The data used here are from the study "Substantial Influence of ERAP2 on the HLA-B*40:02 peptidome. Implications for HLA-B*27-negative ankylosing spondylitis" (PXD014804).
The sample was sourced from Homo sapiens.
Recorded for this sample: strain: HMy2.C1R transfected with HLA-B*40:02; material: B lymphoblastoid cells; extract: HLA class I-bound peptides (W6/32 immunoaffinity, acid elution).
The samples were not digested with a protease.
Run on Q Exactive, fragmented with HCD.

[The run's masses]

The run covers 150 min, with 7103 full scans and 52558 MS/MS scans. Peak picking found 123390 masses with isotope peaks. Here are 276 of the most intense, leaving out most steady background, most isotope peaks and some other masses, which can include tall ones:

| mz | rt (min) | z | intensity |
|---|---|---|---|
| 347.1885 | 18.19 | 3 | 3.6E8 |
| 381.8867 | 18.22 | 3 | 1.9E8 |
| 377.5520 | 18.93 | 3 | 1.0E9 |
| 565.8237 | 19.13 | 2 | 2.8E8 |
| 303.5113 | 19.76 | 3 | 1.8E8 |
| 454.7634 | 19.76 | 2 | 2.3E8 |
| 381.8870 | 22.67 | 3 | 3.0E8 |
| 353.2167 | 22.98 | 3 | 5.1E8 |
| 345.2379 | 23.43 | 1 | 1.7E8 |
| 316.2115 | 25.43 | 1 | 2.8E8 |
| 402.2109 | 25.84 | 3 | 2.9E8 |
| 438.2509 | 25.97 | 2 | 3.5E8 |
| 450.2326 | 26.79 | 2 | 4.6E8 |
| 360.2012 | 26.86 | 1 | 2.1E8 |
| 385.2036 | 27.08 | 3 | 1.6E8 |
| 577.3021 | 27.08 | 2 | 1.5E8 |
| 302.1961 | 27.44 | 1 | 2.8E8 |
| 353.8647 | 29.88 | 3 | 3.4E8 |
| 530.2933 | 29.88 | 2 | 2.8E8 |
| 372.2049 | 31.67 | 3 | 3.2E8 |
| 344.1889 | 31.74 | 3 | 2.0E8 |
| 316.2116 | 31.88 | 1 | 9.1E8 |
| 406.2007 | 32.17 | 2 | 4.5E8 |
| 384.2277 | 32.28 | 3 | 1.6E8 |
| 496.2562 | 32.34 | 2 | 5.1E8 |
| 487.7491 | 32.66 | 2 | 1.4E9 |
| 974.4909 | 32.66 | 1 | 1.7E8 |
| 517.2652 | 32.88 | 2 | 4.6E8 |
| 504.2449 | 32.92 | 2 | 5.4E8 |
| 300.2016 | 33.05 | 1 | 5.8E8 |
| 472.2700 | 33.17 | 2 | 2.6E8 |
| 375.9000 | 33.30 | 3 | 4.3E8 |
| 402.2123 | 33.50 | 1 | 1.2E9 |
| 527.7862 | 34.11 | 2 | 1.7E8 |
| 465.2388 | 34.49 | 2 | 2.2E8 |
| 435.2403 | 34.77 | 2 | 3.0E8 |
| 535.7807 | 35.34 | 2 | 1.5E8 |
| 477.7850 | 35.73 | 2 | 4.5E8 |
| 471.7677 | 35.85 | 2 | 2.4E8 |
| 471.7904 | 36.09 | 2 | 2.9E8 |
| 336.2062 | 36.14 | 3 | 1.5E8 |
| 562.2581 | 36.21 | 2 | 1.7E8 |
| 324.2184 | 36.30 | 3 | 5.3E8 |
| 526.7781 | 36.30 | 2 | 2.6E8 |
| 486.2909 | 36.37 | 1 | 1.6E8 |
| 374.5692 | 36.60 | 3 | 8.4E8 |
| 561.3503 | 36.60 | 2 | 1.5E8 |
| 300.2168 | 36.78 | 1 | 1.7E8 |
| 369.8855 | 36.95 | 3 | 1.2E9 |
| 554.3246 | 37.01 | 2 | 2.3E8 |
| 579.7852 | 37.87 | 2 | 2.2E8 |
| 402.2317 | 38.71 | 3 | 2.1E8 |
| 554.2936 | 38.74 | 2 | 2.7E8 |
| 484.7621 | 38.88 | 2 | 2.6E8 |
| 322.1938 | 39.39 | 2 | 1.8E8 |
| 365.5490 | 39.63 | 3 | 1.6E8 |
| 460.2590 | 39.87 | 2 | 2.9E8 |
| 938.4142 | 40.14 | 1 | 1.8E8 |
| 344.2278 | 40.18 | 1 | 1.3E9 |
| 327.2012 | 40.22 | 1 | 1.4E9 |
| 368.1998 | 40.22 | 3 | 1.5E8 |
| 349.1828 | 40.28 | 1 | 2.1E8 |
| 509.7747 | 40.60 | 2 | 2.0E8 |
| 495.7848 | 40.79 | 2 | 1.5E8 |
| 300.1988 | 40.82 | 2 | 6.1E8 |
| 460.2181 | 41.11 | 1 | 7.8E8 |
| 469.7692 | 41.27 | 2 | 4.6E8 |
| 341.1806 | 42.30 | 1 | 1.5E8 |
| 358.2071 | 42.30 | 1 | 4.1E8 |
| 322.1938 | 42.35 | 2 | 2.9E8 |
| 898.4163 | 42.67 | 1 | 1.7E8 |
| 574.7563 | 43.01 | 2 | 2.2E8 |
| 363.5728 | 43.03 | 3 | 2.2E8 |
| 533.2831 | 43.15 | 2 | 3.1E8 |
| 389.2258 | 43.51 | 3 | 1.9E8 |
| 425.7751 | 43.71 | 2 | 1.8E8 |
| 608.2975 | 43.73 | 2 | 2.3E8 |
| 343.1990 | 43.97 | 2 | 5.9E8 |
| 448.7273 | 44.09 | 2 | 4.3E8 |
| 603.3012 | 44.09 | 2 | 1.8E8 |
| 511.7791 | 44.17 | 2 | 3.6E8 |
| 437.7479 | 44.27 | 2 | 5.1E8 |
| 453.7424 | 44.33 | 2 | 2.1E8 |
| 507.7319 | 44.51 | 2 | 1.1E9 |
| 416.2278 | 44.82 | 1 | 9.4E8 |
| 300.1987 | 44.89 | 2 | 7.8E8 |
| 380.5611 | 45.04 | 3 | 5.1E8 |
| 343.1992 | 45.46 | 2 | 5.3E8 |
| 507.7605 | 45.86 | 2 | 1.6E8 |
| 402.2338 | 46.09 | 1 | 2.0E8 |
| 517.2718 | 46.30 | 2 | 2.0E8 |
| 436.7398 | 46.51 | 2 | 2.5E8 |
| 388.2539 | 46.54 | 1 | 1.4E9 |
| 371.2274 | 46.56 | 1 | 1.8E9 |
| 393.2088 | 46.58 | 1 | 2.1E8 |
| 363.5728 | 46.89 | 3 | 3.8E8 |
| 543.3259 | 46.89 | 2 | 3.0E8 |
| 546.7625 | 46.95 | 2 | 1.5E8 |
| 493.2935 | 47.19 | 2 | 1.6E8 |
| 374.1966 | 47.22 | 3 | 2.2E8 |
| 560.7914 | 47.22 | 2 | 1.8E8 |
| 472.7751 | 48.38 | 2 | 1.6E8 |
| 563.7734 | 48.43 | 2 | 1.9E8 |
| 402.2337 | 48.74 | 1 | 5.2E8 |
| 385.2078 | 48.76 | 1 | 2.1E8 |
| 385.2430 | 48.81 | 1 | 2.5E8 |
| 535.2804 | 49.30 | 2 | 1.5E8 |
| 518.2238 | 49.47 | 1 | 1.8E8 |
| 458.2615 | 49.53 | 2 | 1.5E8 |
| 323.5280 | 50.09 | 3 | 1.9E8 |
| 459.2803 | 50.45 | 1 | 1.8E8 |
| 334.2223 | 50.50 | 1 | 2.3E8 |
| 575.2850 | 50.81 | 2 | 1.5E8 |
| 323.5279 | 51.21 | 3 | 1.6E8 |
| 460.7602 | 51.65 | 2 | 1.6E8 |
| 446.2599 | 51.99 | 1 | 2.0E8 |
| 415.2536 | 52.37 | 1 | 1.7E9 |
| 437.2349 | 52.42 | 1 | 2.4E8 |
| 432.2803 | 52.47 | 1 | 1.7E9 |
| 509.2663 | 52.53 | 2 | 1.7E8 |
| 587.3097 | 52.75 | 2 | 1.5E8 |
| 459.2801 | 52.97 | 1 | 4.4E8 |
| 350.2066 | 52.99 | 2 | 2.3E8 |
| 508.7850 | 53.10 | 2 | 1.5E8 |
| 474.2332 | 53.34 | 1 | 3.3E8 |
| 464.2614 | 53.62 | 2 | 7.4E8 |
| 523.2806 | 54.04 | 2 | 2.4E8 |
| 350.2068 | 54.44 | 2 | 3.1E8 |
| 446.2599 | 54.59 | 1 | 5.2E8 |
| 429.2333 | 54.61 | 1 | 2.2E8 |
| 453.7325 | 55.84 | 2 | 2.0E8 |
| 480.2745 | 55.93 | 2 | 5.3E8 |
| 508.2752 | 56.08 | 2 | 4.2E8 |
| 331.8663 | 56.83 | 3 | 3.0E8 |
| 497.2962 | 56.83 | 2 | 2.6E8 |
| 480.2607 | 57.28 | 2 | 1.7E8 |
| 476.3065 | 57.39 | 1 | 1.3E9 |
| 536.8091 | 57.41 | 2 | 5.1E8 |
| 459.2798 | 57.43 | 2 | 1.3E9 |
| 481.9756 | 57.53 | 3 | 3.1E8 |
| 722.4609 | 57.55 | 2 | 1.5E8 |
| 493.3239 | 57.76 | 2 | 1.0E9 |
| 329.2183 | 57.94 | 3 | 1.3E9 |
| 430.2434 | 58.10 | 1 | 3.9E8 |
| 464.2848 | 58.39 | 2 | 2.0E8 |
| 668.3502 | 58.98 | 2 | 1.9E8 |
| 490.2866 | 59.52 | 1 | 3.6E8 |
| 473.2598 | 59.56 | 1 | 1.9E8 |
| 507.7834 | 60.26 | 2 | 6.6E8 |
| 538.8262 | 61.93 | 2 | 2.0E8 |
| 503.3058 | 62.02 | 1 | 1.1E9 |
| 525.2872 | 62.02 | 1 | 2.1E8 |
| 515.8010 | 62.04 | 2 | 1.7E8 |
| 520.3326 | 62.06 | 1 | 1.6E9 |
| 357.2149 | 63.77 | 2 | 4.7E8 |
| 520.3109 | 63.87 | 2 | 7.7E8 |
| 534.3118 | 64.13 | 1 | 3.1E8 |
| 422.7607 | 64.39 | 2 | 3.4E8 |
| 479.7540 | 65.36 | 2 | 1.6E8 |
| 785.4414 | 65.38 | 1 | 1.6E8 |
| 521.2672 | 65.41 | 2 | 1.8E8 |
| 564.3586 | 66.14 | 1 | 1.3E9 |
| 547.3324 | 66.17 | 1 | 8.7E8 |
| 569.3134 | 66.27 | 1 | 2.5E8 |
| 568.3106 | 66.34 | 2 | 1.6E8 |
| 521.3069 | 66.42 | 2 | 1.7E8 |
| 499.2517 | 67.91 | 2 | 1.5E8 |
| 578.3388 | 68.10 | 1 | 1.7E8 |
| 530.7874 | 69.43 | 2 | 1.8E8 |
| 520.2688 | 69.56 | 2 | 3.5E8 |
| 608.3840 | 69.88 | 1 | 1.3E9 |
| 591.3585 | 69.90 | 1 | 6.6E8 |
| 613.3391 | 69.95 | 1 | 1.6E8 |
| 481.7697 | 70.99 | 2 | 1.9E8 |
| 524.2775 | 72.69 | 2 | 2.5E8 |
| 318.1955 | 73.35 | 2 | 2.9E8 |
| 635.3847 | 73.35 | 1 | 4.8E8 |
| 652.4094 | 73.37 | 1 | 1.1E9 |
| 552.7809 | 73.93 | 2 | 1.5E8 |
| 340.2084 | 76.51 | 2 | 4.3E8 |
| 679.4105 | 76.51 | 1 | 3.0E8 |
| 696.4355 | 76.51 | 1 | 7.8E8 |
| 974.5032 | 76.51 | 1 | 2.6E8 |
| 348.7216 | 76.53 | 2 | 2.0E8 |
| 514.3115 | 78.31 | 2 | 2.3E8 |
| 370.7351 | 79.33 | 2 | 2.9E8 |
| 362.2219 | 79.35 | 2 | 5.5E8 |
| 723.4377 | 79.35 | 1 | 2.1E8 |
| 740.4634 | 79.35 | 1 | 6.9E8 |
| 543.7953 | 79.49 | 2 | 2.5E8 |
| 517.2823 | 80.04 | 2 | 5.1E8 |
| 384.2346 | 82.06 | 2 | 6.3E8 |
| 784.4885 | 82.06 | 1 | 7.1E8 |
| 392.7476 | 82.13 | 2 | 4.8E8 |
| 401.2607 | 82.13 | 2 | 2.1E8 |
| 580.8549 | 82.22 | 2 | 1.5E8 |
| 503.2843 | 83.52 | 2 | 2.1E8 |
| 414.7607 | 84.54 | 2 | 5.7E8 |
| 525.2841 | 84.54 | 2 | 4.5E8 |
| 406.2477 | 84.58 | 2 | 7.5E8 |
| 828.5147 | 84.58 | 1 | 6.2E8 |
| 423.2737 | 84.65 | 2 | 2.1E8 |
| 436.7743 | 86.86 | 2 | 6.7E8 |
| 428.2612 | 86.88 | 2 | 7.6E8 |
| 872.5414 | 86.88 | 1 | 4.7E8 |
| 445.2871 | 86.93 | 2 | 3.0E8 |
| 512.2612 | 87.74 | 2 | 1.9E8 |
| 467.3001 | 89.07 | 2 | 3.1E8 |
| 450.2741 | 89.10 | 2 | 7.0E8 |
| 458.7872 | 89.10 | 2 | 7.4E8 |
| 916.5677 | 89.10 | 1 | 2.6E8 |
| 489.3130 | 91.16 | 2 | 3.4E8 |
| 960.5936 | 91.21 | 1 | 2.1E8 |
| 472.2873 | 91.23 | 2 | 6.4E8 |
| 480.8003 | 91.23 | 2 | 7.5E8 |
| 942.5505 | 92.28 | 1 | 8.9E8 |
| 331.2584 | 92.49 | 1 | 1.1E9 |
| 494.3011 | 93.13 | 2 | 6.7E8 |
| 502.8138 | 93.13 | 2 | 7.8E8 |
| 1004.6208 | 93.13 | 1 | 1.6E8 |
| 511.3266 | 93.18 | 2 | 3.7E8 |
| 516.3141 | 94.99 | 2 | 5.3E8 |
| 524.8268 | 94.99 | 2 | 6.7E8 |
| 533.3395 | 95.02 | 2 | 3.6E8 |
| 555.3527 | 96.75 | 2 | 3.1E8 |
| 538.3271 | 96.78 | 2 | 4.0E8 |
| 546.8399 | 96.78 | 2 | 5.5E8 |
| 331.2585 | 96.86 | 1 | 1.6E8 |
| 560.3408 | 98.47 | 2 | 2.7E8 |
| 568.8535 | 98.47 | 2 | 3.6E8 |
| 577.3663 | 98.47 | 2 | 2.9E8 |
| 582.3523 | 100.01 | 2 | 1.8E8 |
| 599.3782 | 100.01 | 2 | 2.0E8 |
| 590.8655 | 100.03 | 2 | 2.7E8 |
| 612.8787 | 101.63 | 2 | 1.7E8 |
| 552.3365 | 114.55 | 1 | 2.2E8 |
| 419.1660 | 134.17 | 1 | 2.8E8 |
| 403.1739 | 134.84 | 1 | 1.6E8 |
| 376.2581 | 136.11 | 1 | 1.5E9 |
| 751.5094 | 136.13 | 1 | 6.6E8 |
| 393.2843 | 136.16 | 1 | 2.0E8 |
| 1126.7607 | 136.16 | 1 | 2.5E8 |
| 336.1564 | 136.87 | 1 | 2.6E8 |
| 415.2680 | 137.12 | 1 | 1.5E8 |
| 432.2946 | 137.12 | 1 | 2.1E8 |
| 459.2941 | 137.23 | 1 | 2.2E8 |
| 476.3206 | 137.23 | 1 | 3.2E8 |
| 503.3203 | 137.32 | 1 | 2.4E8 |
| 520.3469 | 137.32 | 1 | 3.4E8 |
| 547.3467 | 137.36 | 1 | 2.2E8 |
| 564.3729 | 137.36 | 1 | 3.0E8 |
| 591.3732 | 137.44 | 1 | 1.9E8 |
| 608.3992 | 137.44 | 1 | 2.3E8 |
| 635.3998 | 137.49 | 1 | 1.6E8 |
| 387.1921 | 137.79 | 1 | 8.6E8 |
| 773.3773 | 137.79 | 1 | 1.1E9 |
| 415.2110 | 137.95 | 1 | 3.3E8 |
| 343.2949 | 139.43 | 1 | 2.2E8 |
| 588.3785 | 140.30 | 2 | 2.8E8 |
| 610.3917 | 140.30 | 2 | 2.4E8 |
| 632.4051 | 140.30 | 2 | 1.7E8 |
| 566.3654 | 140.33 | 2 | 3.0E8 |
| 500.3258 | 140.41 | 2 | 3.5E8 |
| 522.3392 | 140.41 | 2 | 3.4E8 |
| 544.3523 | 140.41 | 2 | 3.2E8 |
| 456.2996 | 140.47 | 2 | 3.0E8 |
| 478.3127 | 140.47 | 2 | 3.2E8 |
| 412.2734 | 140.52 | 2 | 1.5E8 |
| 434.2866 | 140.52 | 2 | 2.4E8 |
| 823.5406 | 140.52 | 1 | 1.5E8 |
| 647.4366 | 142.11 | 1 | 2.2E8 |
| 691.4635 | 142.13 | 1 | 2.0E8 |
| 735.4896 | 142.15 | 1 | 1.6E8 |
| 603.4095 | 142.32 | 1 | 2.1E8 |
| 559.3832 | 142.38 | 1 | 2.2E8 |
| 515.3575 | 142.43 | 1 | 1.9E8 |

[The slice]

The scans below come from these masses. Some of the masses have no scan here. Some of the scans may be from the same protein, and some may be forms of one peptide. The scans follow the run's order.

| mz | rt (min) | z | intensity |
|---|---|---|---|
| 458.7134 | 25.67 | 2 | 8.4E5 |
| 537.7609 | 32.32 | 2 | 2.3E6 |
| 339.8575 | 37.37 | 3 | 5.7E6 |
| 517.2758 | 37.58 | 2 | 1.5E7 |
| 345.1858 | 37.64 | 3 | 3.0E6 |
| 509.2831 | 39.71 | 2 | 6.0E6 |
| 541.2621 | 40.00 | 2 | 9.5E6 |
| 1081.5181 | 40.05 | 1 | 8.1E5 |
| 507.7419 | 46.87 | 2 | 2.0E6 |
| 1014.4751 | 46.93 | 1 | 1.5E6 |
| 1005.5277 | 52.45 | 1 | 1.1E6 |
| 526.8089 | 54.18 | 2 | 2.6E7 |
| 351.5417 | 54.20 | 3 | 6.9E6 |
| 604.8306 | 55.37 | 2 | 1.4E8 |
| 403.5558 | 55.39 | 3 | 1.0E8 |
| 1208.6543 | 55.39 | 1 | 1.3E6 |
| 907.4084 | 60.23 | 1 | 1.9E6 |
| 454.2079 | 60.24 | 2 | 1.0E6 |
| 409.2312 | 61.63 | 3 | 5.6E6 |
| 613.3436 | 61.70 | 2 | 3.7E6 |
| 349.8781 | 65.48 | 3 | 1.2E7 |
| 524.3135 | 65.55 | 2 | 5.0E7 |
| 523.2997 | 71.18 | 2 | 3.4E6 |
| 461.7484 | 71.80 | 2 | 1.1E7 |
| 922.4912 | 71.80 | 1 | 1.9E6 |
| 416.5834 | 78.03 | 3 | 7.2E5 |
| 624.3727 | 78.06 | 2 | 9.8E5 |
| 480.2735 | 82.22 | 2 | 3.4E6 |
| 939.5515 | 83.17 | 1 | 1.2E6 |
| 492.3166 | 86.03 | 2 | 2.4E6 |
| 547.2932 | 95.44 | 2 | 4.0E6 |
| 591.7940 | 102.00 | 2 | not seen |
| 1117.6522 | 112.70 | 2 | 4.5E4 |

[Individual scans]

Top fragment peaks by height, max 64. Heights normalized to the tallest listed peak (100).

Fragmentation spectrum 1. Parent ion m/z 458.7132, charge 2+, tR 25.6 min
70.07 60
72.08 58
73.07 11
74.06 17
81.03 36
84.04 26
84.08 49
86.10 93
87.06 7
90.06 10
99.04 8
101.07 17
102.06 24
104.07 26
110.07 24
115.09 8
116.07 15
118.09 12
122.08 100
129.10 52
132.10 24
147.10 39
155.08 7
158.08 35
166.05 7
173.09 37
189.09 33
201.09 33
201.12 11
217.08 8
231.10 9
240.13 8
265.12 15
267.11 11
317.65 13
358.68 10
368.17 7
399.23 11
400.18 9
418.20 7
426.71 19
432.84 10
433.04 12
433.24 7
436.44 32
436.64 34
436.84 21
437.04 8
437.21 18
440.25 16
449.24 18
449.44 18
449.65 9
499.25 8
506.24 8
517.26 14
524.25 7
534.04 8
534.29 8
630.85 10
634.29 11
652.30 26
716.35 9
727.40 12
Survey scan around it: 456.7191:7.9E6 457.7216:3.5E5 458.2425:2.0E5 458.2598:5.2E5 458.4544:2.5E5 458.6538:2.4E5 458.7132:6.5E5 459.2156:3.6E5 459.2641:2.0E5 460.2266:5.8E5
Plausible peptides:
1. HEAVSQM(+15.99)V (near certain)
Protein: Kinesin-like protein KIF2A (KIF2A, O00139)
Fragment assignments:
  72.08 imm. V
  84.04 imm. E-H2O
  101.07 imm. Q
  102.06 imm. E
  110.07 imm. H
  118.09 y1
  201.12 y2-CH4SO
  265.12 y2
  267.11 b2
  317.65 b6-H2O 2+
  400.18 b7 2+
  426.71 precursor-CH4SO 2+
  437.21 b4
  506.24 b5-H2O
  524.25 b5
  634.29 b6-H2O
  652.30 b6

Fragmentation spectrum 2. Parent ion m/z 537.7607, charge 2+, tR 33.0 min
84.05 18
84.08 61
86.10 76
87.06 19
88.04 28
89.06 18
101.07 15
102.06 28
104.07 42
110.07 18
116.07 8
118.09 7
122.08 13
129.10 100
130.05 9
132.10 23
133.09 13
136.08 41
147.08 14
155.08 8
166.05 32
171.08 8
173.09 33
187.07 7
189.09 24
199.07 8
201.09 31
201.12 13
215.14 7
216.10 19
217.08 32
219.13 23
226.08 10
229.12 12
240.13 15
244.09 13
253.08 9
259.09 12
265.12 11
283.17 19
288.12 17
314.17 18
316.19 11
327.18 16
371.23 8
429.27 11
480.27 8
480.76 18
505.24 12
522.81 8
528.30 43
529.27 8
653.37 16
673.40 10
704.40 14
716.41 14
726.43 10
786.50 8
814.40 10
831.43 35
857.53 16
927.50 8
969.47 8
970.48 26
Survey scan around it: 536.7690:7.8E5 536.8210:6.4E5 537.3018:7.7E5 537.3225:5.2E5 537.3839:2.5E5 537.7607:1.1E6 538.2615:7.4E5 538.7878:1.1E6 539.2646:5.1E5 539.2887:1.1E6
Plausible peptides:
1. NEDNNTRVL (very likely)
Protein: Cleavage stimulation factor subunit 3 (CSTF3, Q12996)
Fragment assignments:
  84.05 imm. E-H2O
  86.10 imm. L/I
  87.06 a1
  88.04 imm. D
  102.06 imm. E
  132.10 y1
  216.10 a2
  226.08 b2-H2O
  244.09 b2
  716.41 y6
  814.40 y7-NH3
  831.43 y7

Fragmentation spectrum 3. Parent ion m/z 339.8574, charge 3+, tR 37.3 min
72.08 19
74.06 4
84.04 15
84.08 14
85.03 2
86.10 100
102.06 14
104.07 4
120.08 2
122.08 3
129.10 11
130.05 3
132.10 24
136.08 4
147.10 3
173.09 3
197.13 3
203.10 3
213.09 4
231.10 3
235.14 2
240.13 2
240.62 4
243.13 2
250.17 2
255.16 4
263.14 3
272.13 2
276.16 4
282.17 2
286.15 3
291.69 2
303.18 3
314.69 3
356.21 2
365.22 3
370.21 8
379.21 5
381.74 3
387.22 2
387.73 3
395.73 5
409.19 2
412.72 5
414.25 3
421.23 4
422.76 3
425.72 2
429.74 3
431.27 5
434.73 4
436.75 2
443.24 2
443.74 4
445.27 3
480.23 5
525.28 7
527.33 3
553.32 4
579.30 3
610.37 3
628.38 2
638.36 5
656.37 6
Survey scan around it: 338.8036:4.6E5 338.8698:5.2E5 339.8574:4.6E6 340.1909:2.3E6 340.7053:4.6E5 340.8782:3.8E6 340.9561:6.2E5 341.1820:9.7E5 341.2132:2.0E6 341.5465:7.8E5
Plausible peptides:
1. KERLTEEL (near certain)
Protein: Structural maintenance of chromosomes protein 1A (SMC1A, Q14683)
Fragment assignments:
  74.06 imm. T
  84.04 imm. E-H2O
  84.08 imm. K-NH3
  86.10 imm. L/I
  102.06 imm. E
  132.10 y1
  203.10 internal TE-CO
  213.09 internal TE-H2O
  231.10 internal TE
  240.13 b2-H2O
  243.13 y2-H2O
  255.16 b4-H2O 2+
  286.15 internal ER
  314.69 b5 2+
  370.21 b6-H2O 2+
  379.21 b6 2+
  414.25 b3
  434.73 b7-H2O 2+
  443.74 b7 2+
  527.33 b4
  610.37 b5-H2O
  628.38 b5

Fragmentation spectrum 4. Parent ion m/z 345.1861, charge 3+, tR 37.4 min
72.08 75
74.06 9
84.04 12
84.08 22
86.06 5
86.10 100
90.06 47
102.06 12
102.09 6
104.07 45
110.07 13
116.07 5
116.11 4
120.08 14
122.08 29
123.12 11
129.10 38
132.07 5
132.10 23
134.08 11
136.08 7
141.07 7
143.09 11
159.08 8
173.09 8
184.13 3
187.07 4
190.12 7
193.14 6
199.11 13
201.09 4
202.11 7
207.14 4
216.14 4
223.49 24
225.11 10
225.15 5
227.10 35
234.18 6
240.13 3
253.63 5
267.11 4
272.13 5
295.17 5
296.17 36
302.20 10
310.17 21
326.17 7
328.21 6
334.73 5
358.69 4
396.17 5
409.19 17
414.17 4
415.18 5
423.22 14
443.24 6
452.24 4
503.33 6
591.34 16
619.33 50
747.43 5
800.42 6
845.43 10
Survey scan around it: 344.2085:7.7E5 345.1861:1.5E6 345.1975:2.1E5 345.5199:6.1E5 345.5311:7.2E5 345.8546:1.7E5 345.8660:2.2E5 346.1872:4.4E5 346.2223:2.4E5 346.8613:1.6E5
Plausible peptides:
1. RDHPLPEVA (near certain)
Protein: Cytochrome c oxidase subunit 4 isoform 1, mitochondrial (COX4I1, P13073)
Fragment assignments:
  72.08 imm. V
  84.04 imm. E-H2O
  86.10 imm. L/I
  90.06 y1
  102.06 imm. E
  110.07 imm. H
  253.63 b4 2+
  272.13 b2
  310.17 b5 2+
  358.69 b6 2+
  409.19 b3
  423.22 b7 2+
  591.34 a5
  619.33 b5
  845.43 b7

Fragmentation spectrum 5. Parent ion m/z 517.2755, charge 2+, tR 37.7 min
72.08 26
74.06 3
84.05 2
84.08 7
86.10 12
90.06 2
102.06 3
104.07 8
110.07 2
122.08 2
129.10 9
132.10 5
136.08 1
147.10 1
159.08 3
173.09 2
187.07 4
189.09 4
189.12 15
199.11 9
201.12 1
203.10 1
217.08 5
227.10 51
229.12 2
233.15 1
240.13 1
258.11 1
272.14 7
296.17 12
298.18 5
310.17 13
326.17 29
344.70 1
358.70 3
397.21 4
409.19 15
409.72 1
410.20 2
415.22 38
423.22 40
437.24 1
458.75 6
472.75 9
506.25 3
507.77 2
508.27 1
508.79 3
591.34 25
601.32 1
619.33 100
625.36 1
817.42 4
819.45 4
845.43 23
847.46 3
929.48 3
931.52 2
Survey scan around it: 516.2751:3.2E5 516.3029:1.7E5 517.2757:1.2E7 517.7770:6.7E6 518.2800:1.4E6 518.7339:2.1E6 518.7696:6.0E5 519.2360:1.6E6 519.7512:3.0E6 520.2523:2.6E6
The same neutral mass as scan 4, at another charge and at about the same time. Recurring here: that scan's b2, b5, b5 2+, b6 2+, b7, b7 2+ and y1.
Plausible peptides:
1. RDHPLPEVA (near certain)
Protein: Cytochrome c oxidase subunit 4 isoform 1, mitochondrial (COX4I1, P13073)
Fragment assignments:
  72.08 imm. V
  84.05 imm. E-H2O
  86.10 imm. L/I
  90.06 y1
  102.06 imm. E
  110.07 imm. H
  189.12 y2
  199.11 internal PE-CO
  201.12 internal EV-CO
  227.10 internal PE
  229.12 internal EV
  272.14 b2
  310.17 b5 2+
  326.17 internal PEV
  358.70 b6 2+
  397.21 y4-H2O
  415.22 y4
  423.22 b7 2+
  437.24 internal PLPE
  472.75 b8 2+
  506.25 b4
  508.27 precursor-H2O 2+
  591.34 a5
  601.32 b5-H2O
  619.33 b5
  625.36 y6
  845.43 b7

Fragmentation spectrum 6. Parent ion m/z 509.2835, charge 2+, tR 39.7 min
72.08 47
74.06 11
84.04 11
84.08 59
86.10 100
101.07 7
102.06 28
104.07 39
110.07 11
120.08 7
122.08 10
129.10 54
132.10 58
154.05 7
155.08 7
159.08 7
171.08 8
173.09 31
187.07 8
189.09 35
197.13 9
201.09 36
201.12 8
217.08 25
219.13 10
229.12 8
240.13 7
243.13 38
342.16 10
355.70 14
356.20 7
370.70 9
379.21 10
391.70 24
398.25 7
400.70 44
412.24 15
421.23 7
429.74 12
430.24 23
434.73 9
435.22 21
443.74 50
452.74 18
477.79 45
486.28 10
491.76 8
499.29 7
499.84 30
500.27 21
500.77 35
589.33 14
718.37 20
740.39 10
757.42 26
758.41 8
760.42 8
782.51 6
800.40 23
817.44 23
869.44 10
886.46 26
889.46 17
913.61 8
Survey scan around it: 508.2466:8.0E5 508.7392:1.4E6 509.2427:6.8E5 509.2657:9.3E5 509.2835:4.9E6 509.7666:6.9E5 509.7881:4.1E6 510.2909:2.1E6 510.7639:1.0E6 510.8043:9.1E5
The same neutral mass as scan 3, at another charge, but 2 min later. Shared peaks include that scan's b6 2+, b7 2+ and y1.
Plausible peptides:
1. KERLTEEL (near certain)
Protein: Structural maintenance of chromosomes protein 1A (SMC1A, Q14683)
Fragment assignments:
  74.06 imm. T
  84.04 imm. E-H2O
  84.08 imm. K-NH3
  86.10 imm. L/I
  102.06 imm. E
  132.10 y1
  240.13 b2-H2O
  243.13 y2-H2O
  370.70 b6-NH3 2+
  379.21 b6 2+
  434.73 b7-H2O 2+
  435.22 b7-NH3 2+
  443.74 b7 2+
  500.27 precursor-H2O 2+
  500.77 precursor-NH3 2+
  740.39 b6-NH3
  757.42 b6
  760.42 y6
  869.44 b7-NH3
  886.46 b7
  889.46 y7

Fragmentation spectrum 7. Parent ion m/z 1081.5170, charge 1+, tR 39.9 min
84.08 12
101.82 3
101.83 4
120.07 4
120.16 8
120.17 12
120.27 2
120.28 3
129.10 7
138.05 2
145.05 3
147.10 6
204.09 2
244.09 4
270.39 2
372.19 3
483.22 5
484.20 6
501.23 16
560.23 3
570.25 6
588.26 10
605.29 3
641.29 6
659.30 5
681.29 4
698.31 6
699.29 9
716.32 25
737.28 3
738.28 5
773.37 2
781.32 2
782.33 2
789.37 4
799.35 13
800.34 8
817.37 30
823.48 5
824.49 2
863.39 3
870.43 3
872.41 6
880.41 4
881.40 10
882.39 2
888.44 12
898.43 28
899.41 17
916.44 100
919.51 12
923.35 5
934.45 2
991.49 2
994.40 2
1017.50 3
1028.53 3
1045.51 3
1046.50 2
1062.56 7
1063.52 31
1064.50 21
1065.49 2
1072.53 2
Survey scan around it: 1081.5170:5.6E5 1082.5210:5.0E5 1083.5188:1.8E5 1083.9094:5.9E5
Plausible peptides:
1. KENESQTVF (near certain)
Protein: Zinc finger and BTB domain-containing protein 21 (ZBTB21, Q9ULJ3)
Fragment assignments:
  84.08 imm. K-NH3
  244.09 internal EN
  372.19 b3
  483.22 b4-H2O
  484.20 b4-NH3
  501.23 b4
  570.25 b5-H2O
  588.26 b5
  698.31 b6-H2O
  699.29 b6-NH3
  716.32 b6
  789.37 a7
  799.35 b7-H2O
  800.34 b7-NH3
  817.37 b7
  888.44 a8
  898.43 b8-H2O
  899.41 b8-NH3
  916.44 b8

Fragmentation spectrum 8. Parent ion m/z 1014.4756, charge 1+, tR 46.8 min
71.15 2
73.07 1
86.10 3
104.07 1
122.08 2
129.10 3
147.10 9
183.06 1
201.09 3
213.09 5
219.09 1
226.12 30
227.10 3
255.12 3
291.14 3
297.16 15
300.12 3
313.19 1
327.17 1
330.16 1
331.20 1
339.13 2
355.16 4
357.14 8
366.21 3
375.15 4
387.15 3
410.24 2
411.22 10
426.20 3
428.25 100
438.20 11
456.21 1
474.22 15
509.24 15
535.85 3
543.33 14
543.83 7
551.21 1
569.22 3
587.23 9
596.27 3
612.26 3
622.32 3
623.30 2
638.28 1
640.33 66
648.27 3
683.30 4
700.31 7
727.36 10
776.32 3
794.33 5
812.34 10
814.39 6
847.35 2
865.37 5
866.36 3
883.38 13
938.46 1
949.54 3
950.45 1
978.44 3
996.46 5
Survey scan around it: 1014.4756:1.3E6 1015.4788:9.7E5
Plausible peptides:
1. AESSPDPQAL (near certain)
Protein: Bromodomain adjacent to zinc finger domain protein 2A (BAZ2A, Q9UIF9)
Fragment assignments:
  86.10 imm. L/I
  201.09 b2
  213.09 internal PD
  226.12 internal PQ
  297.16 internal PQA
  300.12 internal SPD
  313.19 y3-H2O
  331.20 y3
  375.15 b4
  387.15 internal SSPD
  410.24 y4-H2O
  428.25 y4
  438.20 internal PDPQ
  509.24 internal PDPQA
  569.22 b6-H2O
  587.23 b6
  622.32 y6-H2O
  623.30 y6-NH3
  640.33 y6
  727.36 y7
  794.33 b8-H2O
  812.34 b8
  814.39 y8
  865.37 b9-H2O
  866.36 b9-NH3
  883.38 b9
  996.46 precursor-H2O

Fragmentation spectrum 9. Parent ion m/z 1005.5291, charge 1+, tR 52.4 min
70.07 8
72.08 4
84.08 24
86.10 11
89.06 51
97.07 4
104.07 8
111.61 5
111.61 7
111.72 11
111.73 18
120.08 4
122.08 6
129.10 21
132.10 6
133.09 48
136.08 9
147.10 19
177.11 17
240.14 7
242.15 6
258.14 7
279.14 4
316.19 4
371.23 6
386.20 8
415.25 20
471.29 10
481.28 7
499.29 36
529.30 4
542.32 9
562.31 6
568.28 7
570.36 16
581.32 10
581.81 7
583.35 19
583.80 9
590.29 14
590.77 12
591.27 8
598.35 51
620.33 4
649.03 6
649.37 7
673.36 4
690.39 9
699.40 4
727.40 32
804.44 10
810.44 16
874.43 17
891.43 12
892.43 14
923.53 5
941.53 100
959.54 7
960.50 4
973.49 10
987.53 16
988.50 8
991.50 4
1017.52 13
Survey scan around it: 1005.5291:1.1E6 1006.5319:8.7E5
Plausible peptides:
1. KEQIVEM(+15.99)L (near certain)
Protein: SCAN domain-containing protein 1 (SCAND1, P57086)
Fragment assignments:
  72.08 imm. V
  84.08 imm. K-NH3
  86.10 imm. L/I
  132.10 y1
  258.14 b2
  279.14 y2
  386.20 b3
  471.29 a4
  481.28 b4-H2O
  499.29 b4
  570.36 a5
  581.32 b5-NH3
  598.35 b5
  620.33 y5
  699.40 a6
  727.40 b6
  810.44 b7-CH4SO
  874.43 b7
  941.53 precursor-CH4SO
  987.53 precursor-H2O
  988.50 precursor-NH3

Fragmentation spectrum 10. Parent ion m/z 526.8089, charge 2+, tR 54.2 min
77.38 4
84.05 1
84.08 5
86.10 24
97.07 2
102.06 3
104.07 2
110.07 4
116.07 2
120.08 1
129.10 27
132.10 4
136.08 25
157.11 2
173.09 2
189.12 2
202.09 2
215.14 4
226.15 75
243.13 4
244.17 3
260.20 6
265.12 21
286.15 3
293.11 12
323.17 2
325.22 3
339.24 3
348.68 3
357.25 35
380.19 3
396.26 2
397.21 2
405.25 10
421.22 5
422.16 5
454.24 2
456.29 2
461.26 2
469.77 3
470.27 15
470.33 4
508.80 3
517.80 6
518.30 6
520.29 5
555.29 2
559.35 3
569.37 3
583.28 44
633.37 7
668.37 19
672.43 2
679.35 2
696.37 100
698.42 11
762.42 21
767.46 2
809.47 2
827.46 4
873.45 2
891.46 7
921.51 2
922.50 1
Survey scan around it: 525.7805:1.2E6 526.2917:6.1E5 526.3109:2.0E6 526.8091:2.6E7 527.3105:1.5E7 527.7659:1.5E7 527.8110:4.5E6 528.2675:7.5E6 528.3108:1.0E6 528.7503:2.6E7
Plausible peptides:
1. REPAELPKL (near certain)
Protein: Napsin-A (NAPSA, O96009)
Fragment assignments:
  84.05 imm. E-H2O
  84.08 imm. K-NH3
  86.10 imm. L/I
  102.06 imm. E
  132.10 y1
  215.14 internal EL-CO
  226.15 internal PK
  243.13 internal EL
  260.20 y2
  286.15 b2
  339.24 y3-H2O
  348.68 b6 2+
  357.25 y3
  397.21 b7 2+
  454.24 b4
  461.26 b8 2+
  470.33 y4
  517.80 precursor-H2O 2+
  518.30 precursor-NH3 2+
  555.29 a5
  583.28 b5
  668.37 a6
  679.35 b6-NH3
  696.37 b6
  767.46 y7
  921.51 b8

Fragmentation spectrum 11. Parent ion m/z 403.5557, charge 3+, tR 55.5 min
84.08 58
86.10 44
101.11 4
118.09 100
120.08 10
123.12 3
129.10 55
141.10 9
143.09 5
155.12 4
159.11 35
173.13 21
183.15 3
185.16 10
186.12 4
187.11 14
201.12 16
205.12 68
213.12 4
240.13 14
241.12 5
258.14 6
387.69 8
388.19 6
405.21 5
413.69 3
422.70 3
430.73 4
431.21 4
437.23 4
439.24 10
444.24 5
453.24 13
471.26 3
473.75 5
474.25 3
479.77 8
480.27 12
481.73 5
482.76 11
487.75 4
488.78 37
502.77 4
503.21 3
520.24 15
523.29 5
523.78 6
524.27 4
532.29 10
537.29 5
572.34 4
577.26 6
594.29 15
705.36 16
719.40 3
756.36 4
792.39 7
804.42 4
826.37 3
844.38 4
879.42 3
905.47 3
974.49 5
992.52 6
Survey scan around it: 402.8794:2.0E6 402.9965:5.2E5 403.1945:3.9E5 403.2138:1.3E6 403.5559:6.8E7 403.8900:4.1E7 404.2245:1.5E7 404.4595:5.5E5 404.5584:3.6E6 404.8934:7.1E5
Plausible peptides:
1. KEFDGKSLVSV (near certain)
Protein: Heat shock protein HSP 90-beta (HSP90AB1, P08238) (or a close relative)
Fragment assignments:
  84.08 imm. K-NH3
  86.10 imm. L/I
  101.11 a1
  118.09 y1
  120.08 imm. F
  173.13 internal SL-CO
  186.12 internal GK
  187.11 y2-H2O
  201.12 internal SL
  205.12 y2
  240.13 b2-H2O
  241.12 b2-NH3
  258.14 b2
  387.69 b7-H2O 2+
  388.19 b3-NH3
  405.21 b3
  444.24 b8-H2O 2+
  453.24 b8 2+
  502.77 b9 2+
  503.21 b4-NH3
  520.24 b4
  537.29 b10-H2O 2+
  577.26 b5
  705.36 b6
  792.39 b7
  905.47 b8

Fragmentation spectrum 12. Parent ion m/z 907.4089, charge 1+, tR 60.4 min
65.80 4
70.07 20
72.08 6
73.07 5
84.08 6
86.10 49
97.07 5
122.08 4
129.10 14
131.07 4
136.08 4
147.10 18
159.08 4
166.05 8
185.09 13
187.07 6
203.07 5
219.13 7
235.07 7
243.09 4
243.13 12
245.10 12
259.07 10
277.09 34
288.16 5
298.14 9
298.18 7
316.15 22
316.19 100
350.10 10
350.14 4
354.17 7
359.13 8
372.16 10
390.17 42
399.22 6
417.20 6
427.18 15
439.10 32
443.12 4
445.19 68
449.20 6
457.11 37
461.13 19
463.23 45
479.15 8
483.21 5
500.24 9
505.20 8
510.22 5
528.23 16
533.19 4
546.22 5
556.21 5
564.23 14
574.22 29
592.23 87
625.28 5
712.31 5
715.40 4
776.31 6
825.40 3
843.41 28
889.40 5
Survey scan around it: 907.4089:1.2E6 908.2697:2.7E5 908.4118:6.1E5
Plausible peptides:
1. SDLEM(+15.99)PSL (near certain)
Protein: Transcriptional activator Myb (MYB, P10242)
Fragment assignments:
  70.07 imm. P
  86.10 imm. L/I
  185.09 internal PS
  203.07 b2
  219.13 y2
  243.13 internal LE
  245.10 internal M(+15.99)P
  259.07 internal EM(+15.99)-H2O
  277.09 internal EM(+15.99)
  288.16 a3
  298.18 y3-H2O
  316.15 b3
  316.19 y3
  372.16 internal LEM(+15.99)-H2O
  390.17 internal LEM(+15.99)
  399.22 y4-CH4SO
  417.20 a4
  427.18 b4-H2O
  445.19 b4
  463.23 y4
  505.20 internal DLEM(+15.99)
  528.23 b5-CH4SO
  564.23 a5
  574.22 b5-H2O
  592.23 b5
  712.31 b7-CH4SO
  776.31 b7
  843.41 precursor-CH4SO
  889.40 precursor-H2O

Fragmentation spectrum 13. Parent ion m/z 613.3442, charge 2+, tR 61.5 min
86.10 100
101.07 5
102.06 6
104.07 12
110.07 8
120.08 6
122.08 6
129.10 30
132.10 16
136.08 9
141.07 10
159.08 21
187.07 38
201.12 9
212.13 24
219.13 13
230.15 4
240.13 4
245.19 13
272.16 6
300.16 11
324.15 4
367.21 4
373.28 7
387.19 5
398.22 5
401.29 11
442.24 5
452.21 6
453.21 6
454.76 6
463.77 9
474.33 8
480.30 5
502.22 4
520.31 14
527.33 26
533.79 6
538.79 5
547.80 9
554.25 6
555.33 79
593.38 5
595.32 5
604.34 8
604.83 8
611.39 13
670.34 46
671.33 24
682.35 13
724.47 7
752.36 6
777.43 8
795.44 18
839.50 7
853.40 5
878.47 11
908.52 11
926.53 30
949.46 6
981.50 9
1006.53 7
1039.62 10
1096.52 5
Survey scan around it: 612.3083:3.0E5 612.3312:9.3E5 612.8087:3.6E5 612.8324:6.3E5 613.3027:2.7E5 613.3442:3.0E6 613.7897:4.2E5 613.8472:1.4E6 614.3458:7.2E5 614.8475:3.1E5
Plausible peptides:
1. GEISDIHTKLL (near certain)
Protein: Serine/threonine-protein kinase TBK1 (TBK1, Q9UHD2)
Fragment assignments:
  86.10 imm. L/I
  102.06 imm. E
  110.07 imm. H
  132.10 y1
  159.08 a2
  187.07 b2
  201.12 internal IS
  230.15 internal TK
  245.19 y2
  272.16 a3
  300.16 b3
  367.21 internal HTK
  373.28 y3
  387.19 b4
  453.21 internal SDIH
  454.76 y8-H2O 2+
  463.77 y8 2+
  474.33 y4
  480.30 internal IHTK
  502.22 b5
  520.31 y9 2+
  538.79 b10-H2O 2+
  547.80 b10 2+
  593.38 y5-H2O
  604.34 precursor-H2O 2+
  604.83 precursor-NH3 2+
  611.39 y5
  724.47 y6
  752.36 b7
  839.50 y7
  853.40 b8
  908.52 y8-H2O
  926.53 y8
  981.50 b9
  1039.62 y9

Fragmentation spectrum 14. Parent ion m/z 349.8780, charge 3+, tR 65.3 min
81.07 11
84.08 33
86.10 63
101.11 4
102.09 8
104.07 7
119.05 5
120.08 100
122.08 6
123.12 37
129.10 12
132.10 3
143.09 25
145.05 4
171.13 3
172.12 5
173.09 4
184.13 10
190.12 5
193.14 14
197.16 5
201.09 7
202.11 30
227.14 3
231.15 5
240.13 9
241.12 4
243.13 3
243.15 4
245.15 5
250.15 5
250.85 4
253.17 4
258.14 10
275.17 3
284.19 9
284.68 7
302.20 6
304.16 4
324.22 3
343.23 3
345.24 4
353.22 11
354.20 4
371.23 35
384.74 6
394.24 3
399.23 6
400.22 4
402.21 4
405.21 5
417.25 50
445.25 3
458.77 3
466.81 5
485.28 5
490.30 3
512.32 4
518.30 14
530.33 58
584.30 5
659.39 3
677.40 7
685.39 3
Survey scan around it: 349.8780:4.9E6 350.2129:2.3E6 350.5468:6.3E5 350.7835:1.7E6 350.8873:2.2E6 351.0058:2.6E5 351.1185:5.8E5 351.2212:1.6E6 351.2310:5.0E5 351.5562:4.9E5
Plausible peptides:
1. KEIFLREL (near certain)
Protein: Heat shock protein HSP 90-beta (HSP90AB1, P08238) (or a close relative)
Fragment assignments:
  84.08 imm. K-NH3
  86.10 imm. L/I
  101.11 a1
  120.08 imm. F
  132.10 y1
  240.13 b2-H2O
  241.12 b2-NH3
  243.13 y2-H2O
  258.14 b2
  343.23 a3
  353.22 b3-H2O
  371.23 b3
  394.24 b6 2+
  399.23 y3-H2O
  400.22 y3-NH3
  417.25 y3
  458.77 b7 2+
  490.30 a4
  512.32 y4-H2O
  518.30 b4
  530.33 y4
  659.39 y5-H2O
  677.40 y5

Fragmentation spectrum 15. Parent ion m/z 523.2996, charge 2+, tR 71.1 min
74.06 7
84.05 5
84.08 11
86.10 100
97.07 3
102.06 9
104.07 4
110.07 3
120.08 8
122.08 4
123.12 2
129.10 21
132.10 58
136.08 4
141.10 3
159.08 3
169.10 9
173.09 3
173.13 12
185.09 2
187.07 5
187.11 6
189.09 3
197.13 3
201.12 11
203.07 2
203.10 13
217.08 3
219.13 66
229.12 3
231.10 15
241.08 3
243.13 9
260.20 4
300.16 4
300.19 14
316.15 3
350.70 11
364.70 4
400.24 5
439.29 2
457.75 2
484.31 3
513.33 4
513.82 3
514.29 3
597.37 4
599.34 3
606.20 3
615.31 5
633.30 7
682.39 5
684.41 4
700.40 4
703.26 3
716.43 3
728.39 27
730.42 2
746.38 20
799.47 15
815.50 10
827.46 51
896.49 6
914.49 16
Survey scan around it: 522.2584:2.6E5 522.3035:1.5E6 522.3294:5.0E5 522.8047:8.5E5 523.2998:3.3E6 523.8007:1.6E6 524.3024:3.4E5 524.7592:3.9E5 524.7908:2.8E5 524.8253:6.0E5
Plausible peptides:
1. TEVRELVSL (near certain)
Protein: Cytoskeleton-associated protein 4 (CKAP4, Q07065)
Fragment assignments:
  74.06 a1
  84.05 imm. E-H2O
  86.10 imm. L/I
  102.06 imm. E
  132.10 y1
  169.10 internal VS-H2O
  187.11 internal VS
  201.12 y2-H2O
  203.10 a2
  219.13 y2
  229.12 internal EV
  231.10 b2
  243.13 internal EL
  300.19 y3-H2O
  364.70 b6 2+
  457.75 b8 2+
  514.29 precursor-H2O 2+
  615.31 b5
  700.40 a6
  716.43 y6
  728.39 b6
  799.47 a7
  815.50 y7
  827.46 b7
  896.49 b8-H2O
  914.49 b8

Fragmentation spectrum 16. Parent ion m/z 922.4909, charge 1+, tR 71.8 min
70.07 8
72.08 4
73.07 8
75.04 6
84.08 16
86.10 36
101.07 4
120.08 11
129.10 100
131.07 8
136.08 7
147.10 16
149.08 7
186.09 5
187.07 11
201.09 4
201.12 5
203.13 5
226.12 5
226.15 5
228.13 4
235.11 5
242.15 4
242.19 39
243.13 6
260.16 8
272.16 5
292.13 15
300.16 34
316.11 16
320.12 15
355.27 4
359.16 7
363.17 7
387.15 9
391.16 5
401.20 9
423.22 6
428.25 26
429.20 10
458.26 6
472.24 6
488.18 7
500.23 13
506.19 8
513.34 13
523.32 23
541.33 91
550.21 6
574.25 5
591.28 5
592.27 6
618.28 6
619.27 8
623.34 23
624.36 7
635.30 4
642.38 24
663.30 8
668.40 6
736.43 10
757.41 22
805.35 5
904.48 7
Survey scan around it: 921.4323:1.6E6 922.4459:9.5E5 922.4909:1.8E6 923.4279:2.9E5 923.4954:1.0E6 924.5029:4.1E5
Plausible peptides:
1. GEIKITDF (near certain)
Protein: Serine/threonine-protein kinase tousled-like 1 (TLK1, Q9UKI8) (or a close relative)
Fragment assignments:
  84.08 imm. K-NH3
  86.10 imm. L/I
  120.08 imm. F
  187.07 b2
  242.19 internal IK
  243.13 internal EI
  272.16 a3
  300.16 b3
  355.27 internal IKI
  428.25 b4
  458.26 internal KITD
  513.34 a5
  523.32 b5-H2O
  541.33 b5
  623.34 y5
  642.38 b6
  736.43 y6
  757.41 b7
  904.48 precursor-H2O

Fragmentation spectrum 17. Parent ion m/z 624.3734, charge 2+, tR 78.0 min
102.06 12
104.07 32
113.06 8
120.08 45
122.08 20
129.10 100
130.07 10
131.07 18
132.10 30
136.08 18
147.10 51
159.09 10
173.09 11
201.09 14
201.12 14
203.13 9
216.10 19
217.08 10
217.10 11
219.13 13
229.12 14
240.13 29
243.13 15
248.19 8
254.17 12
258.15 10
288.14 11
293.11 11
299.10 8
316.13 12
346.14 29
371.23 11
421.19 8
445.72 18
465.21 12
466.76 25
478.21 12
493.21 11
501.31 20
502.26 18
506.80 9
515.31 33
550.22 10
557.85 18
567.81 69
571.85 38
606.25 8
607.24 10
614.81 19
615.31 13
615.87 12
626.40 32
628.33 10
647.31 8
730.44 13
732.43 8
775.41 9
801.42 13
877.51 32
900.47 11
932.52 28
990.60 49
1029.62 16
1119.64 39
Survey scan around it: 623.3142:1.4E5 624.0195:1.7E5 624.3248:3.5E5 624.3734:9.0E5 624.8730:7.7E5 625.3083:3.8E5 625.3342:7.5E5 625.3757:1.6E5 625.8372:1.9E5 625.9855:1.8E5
Relative to scan 14, this peptide measures about 200.12 Da heavier. Recurring here: that scan's b2 and b3. Moved by the same mass: scan 14's y4 to 730.44 (y6 here), y5 to 877.51 (y7 here).
Plausible peptides:
1. KEIFLRELIS (near certain)
Protein: Heat shock protein HSP 90-beta (HSP90AB1, P08238) (or a close relative)
Fragment assignments:
  102.06 imm. E
  120.08 imm. F
  201.12 y2-H2O
  219.13 y2
  240.13 b2-H2O
  258.15 b2
  371.23 b3
  506.80 b8-NH3 2+
  515.31 b8 2+
  571.85 b9 2+
  730.44 y6
  877.51 y7
  990.60 y8
  1119.64 y9

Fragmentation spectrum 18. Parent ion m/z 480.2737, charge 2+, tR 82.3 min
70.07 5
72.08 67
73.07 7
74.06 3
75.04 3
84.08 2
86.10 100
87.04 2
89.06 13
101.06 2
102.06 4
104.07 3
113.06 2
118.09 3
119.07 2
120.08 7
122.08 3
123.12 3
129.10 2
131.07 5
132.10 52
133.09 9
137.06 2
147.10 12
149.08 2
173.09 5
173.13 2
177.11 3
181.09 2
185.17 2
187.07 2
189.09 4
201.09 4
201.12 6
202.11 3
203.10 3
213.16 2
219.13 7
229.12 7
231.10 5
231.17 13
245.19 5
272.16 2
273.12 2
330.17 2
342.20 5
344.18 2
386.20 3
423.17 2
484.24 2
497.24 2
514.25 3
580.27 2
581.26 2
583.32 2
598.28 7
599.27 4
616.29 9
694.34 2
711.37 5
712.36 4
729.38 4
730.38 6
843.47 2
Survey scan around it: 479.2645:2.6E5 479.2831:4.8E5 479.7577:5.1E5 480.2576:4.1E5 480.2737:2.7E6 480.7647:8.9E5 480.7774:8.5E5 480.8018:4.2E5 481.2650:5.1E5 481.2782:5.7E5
Plausible peptides: not identified

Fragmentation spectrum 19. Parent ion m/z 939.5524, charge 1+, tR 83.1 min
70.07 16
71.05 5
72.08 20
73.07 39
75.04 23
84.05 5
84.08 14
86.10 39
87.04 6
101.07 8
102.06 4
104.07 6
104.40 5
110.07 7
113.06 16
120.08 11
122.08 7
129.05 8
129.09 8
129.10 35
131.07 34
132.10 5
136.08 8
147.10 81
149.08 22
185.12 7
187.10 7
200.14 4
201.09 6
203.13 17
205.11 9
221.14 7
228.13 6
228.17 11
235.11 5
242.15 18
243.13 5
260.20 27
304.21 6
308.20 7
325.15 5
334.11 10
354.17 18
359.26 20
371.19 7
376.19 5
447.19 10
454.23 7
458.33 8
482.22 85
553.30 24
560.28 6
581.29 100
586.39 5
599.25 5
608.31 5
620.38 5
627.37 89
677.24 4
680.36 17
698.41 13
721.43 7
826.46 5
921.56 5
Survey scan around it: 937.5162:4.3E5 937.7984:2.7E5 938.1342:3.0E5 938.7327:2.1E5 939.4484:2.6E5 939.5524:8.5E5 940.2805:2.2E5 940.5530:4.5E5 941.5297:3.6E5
Plausible peptides:
1. (-17.03)-QEIQVVKL (near certain)
Protein: Large ribosomal subunit protein bL19m (MRPL19, P49406)
Fragment assignments:
  72.08 imm. V
  84.05 a1
  84.08 imm. K-NH3
  86.10 imm. L/I
  101.07 imm. Q
  102.06 imm. E
  132.10 y1
  260.20 y2
  354.17 b3
  359.26 y3
  371.19 internal EIQ
  454.23 a4
  458.33 y4
  482.22 b4
  553.30 a5
  581.29 b5
  586.39 y5
  680.36 b6

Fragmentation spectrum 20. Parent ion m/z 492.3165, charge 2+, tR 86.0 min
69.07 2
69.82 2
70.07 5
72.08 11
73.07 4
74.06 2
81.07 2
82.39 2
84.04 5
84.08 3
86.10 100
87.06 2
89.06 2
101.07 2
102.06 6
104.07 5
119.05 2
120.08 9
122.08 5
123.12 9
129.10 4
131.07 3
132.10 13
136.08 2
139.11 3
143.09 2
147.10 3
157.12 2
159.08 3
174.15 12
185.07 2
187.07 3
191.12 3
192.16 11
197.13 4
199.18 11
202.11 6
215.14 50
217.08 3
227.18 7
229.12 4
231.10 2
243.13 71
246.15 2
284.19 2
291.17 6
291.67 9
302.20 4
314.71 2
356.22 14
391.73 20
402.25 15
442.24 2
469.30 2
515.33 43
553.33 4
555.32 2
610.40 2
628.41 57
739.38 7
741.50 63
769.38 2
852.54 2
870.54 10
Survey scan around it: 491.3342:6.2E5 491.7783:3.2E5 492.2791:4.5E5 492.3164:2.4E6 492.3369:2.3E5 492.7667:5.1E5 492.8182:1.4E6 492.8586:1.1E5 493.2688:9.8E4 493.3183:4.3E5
Plausible peptides:
1. LEILINRL (very likely)
Protein: Centromere protein K (CENPK, Q9BS16)
Fragment assignments:
  84.04 imm. E-H2O
  86.10 imm. L/I
  87.06 imm. N
  102.06 imm. E
  132.10 y1
  199.18 internal IL-CO
  215.14 a2
  227.18 internal IL
  243.13 b2
  314.71 y5 2+
  356.22 b3
  402.25 y3
  469.30 b4
  515.33 y4
  628.41 y5
  741.50 y6
  852.54 b7
  870.54 y7

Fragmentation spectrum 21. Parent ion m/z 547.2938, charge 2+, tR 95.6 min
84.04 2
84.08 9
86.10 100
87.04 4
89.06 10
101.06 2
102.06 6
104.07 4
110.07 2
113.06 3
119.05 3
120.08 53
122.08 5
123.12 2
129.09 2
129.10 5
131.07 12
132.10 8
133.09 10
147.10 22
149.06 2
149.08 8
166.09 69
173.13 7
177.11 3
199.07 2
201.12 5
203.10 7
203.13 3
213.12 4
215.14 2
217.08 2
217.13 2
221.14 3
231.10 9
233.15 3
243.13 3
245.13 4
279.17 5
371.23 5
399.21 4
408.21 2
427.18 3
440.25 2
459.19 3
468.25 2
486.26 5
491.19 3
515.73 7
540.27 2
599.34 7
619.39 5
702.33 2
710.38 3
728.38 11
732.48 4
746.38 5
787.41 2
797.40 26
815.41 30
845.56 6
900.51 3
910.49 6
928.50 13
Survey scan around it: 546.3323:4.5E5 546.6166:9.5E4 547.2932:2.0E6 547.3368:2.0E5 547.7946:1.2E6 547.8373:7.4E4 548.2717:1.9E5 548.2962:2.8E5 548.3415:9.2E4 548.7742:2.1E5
Plausible peptides:
1. KEIDLESIF (near certain)
Protein: Kinesin-like protein KIF2A (KIF2A, O00139)
Fragment assignments:
  84.04 imm. E-H2O
  84.08 imm. K-NH3
  86.10 imm. L/I
  102.06 imm. E
  120.08 imm. F
  166.09 y1
  173.13 internal SI-CO
  199.07 internal ES-H2O
  201.12 internal SI
  215.14 internal EI-CO
  217.08 internal ES
  243.13 internal EI
  279.17 y2
  371.23 b3
  399.21 b7-H2O 2+
  408.21 b7 2+
  468.25 b4-H2O
  486.26 b4
  599.34 b5
  710.38 b6-H2O
  728.38 b6
  787.41 a7
  797.40 b7-H2O
  815.41 b7
  900.51 a8
  910.49 b8-H2O
  928.50 b8

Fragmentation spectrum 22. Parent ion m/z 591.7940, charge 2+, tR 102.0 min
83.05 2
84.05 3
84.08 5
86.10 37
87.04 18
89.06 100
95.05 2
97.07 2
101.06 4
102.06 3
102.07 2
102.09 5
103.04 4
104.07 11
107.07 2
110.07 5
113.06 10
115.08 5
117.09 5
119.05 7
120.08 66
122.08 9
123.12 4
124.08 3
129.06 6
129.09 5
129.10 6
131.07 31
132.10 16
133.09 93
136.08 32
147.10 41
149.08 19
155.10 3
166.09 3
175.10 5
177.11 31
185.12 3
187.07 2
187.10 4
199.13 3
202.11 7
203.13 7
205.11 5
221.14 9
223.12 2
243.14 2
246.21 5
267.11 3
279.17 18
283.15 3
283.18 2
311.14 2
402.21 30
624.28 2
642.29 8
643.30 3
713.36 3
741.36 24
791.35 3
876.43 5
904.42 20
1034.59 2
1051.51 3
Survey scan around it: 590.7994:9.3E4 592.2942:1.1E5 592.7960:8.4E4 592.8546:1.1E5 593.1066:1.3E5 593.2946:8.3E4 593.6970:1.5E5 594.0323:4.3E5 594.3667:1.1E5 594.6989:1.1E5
Plausible peptides:
1. HEFIDVYFI (likely)
Protein: Probable phospholipid-transporting ATPase IIA (ATP9A, O75110), if the peptide is right
Fragment assignments:
  84.05 imm. E-H2O
  86.10 imm. L/I
  102.06 imm. E
  110.07 imm. H
  120.08 imm. F
  132.10 y1
  136.08 imm. Y
  267.11 b2
  279.17 y2
  642.29 b5
  713.36 a6
  741.36 b6
  876.43 a7
  904.42 b7

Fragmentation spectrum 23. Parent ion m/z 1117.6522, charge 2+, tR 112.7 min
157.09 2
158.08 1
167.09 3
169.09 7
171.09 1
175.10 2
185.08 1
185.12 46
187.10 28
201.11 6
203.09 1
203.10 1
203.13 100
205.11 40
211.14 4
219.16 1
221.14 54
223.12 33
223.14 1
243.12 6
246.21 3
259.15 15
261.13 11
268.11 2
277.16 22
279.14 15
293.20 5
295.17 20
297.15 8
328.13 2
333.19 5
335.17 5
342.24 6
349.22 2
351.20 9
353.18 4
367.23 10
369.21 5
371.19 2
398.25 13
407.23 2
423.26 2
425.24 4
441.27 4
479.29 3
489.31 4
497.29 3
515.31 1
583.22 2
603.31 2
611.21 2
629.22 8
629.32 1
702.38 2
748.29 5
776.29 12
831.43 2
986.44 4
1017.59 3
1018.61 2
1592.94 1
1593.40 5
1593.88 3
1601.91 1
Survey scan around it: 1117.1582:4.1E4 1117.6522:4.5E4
Plausible peptides: unassigned

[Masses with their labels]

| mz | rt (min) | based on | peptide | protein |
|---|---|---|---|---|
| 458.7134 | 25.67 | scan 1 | HEAVSQM(+15.99)V | KIF2A |
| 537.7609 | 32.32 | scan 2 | NEDNNTRVL | CSTF3 |
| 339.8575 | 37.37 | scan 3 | KERLTEEL | SMC1A |
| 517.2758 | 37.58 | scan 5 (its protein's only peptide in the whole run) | RDHPLPEVA | COX4I1 (rests on one peptide) |
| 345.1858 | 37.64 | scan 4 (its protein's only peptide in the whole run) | RDHPLPEVA | COX4I1 (rests on one peptide) |
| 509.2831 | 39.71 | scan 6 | KERLTEEL | SMC1A |
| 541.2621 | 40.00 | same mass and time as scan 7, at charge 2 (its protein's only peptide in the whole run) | KENESQTVF | ZBTB21 (rests on one peptide) |
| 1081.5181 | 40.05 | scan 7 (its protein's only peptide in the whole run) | KENESQTVF | ZBTB21 (rests on one peptide) |
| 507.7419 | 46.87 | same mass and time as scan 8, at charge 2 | AESSPDPQAL | BAZ2A |
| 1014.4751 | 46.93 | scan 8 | AESSPDPQAL | BAZ2A |
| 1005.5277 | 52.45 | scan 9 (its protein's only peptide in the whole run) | KEQIVEM(+15.99)L | SCAND1 (rests on one peptide) |
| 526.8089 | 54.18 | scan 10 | REPAELPKL | NAPSA |
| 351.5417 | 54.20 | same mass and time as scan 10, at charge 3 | REPAELPKL | NAPSA |
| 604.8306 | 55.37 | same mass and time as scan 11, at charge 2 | KEFDGKSLVSV | HSP90AB1 (or a close relative) |
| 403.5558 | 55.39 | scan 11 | KEFDGKSLVSV | HSP90AB1 (or a close relative) |
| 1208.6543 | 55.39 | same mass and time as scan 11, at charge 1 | KEFDGKSLVSV | HSP90AB1 (or a close relative) |
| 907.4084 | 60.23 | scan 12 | SDLEM(+15.99)PSL | MYB |
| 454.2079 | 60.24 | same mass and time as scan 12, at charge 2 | SDLEM(+15.99)PSL | MYB |
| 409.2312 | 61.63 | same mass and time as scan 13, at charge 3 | GEISDIHTKLL | TBK1 |
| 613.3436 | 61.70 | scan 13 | GEISDIHTKLL | TBK1 |
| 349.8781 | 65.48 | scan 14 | KEIFLREL | HSP90AB1 (or a close relative) |
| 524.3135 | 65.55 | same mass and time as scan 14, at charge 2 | KEIFLREL | HSP90AB1 (or a close relative) |
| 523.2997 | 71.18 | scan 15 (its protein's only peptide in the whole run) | TEVRELVSL | CKAP4 (rests on one peptide) |
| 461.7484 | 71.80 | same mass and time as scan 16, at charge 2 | GEIKITDF | TLK1 (or a close relative) |
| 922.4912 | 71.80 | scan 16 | GEIKITDF | TLK1 (or a close relative) |
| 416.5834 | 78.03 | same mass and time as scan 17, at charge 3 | KEIFLRELIS | HSP90AB1 (or a close relative) |
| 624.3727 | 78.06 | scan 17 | KEIFLRELIS | HSP90AB1 (or a close relative) |
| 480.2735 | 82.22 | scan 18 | unknown | - |
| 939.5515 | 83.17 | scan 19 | (-17.03)-QEIQVVKL | MRPL19 |
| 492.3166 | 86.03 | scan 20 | LEILINRL | CENPK |
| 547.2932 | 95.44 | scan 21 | KEIDLESIF | KIF2A |
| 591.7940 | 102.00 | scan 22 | HEFIDVYFI (uncertain) | ATP9A, if the peptide is right |
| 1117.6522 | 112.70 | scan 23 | unknown | - |

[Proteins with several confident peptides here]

- Scans 1 and 21: 2 peptides of Kinesin-like protein KIF2A (KIF2A, O00139). These scans cover residues 52-60 and 611-618 of its 706 residues.
- Scans 11, 14 and 17: 3 peptides of Heat shock protein HSP 90-beta (HSP90AB1, P08238). These scans cover residues 36-45 and 526-536 of its 724 residues. Each could also come from a close relative.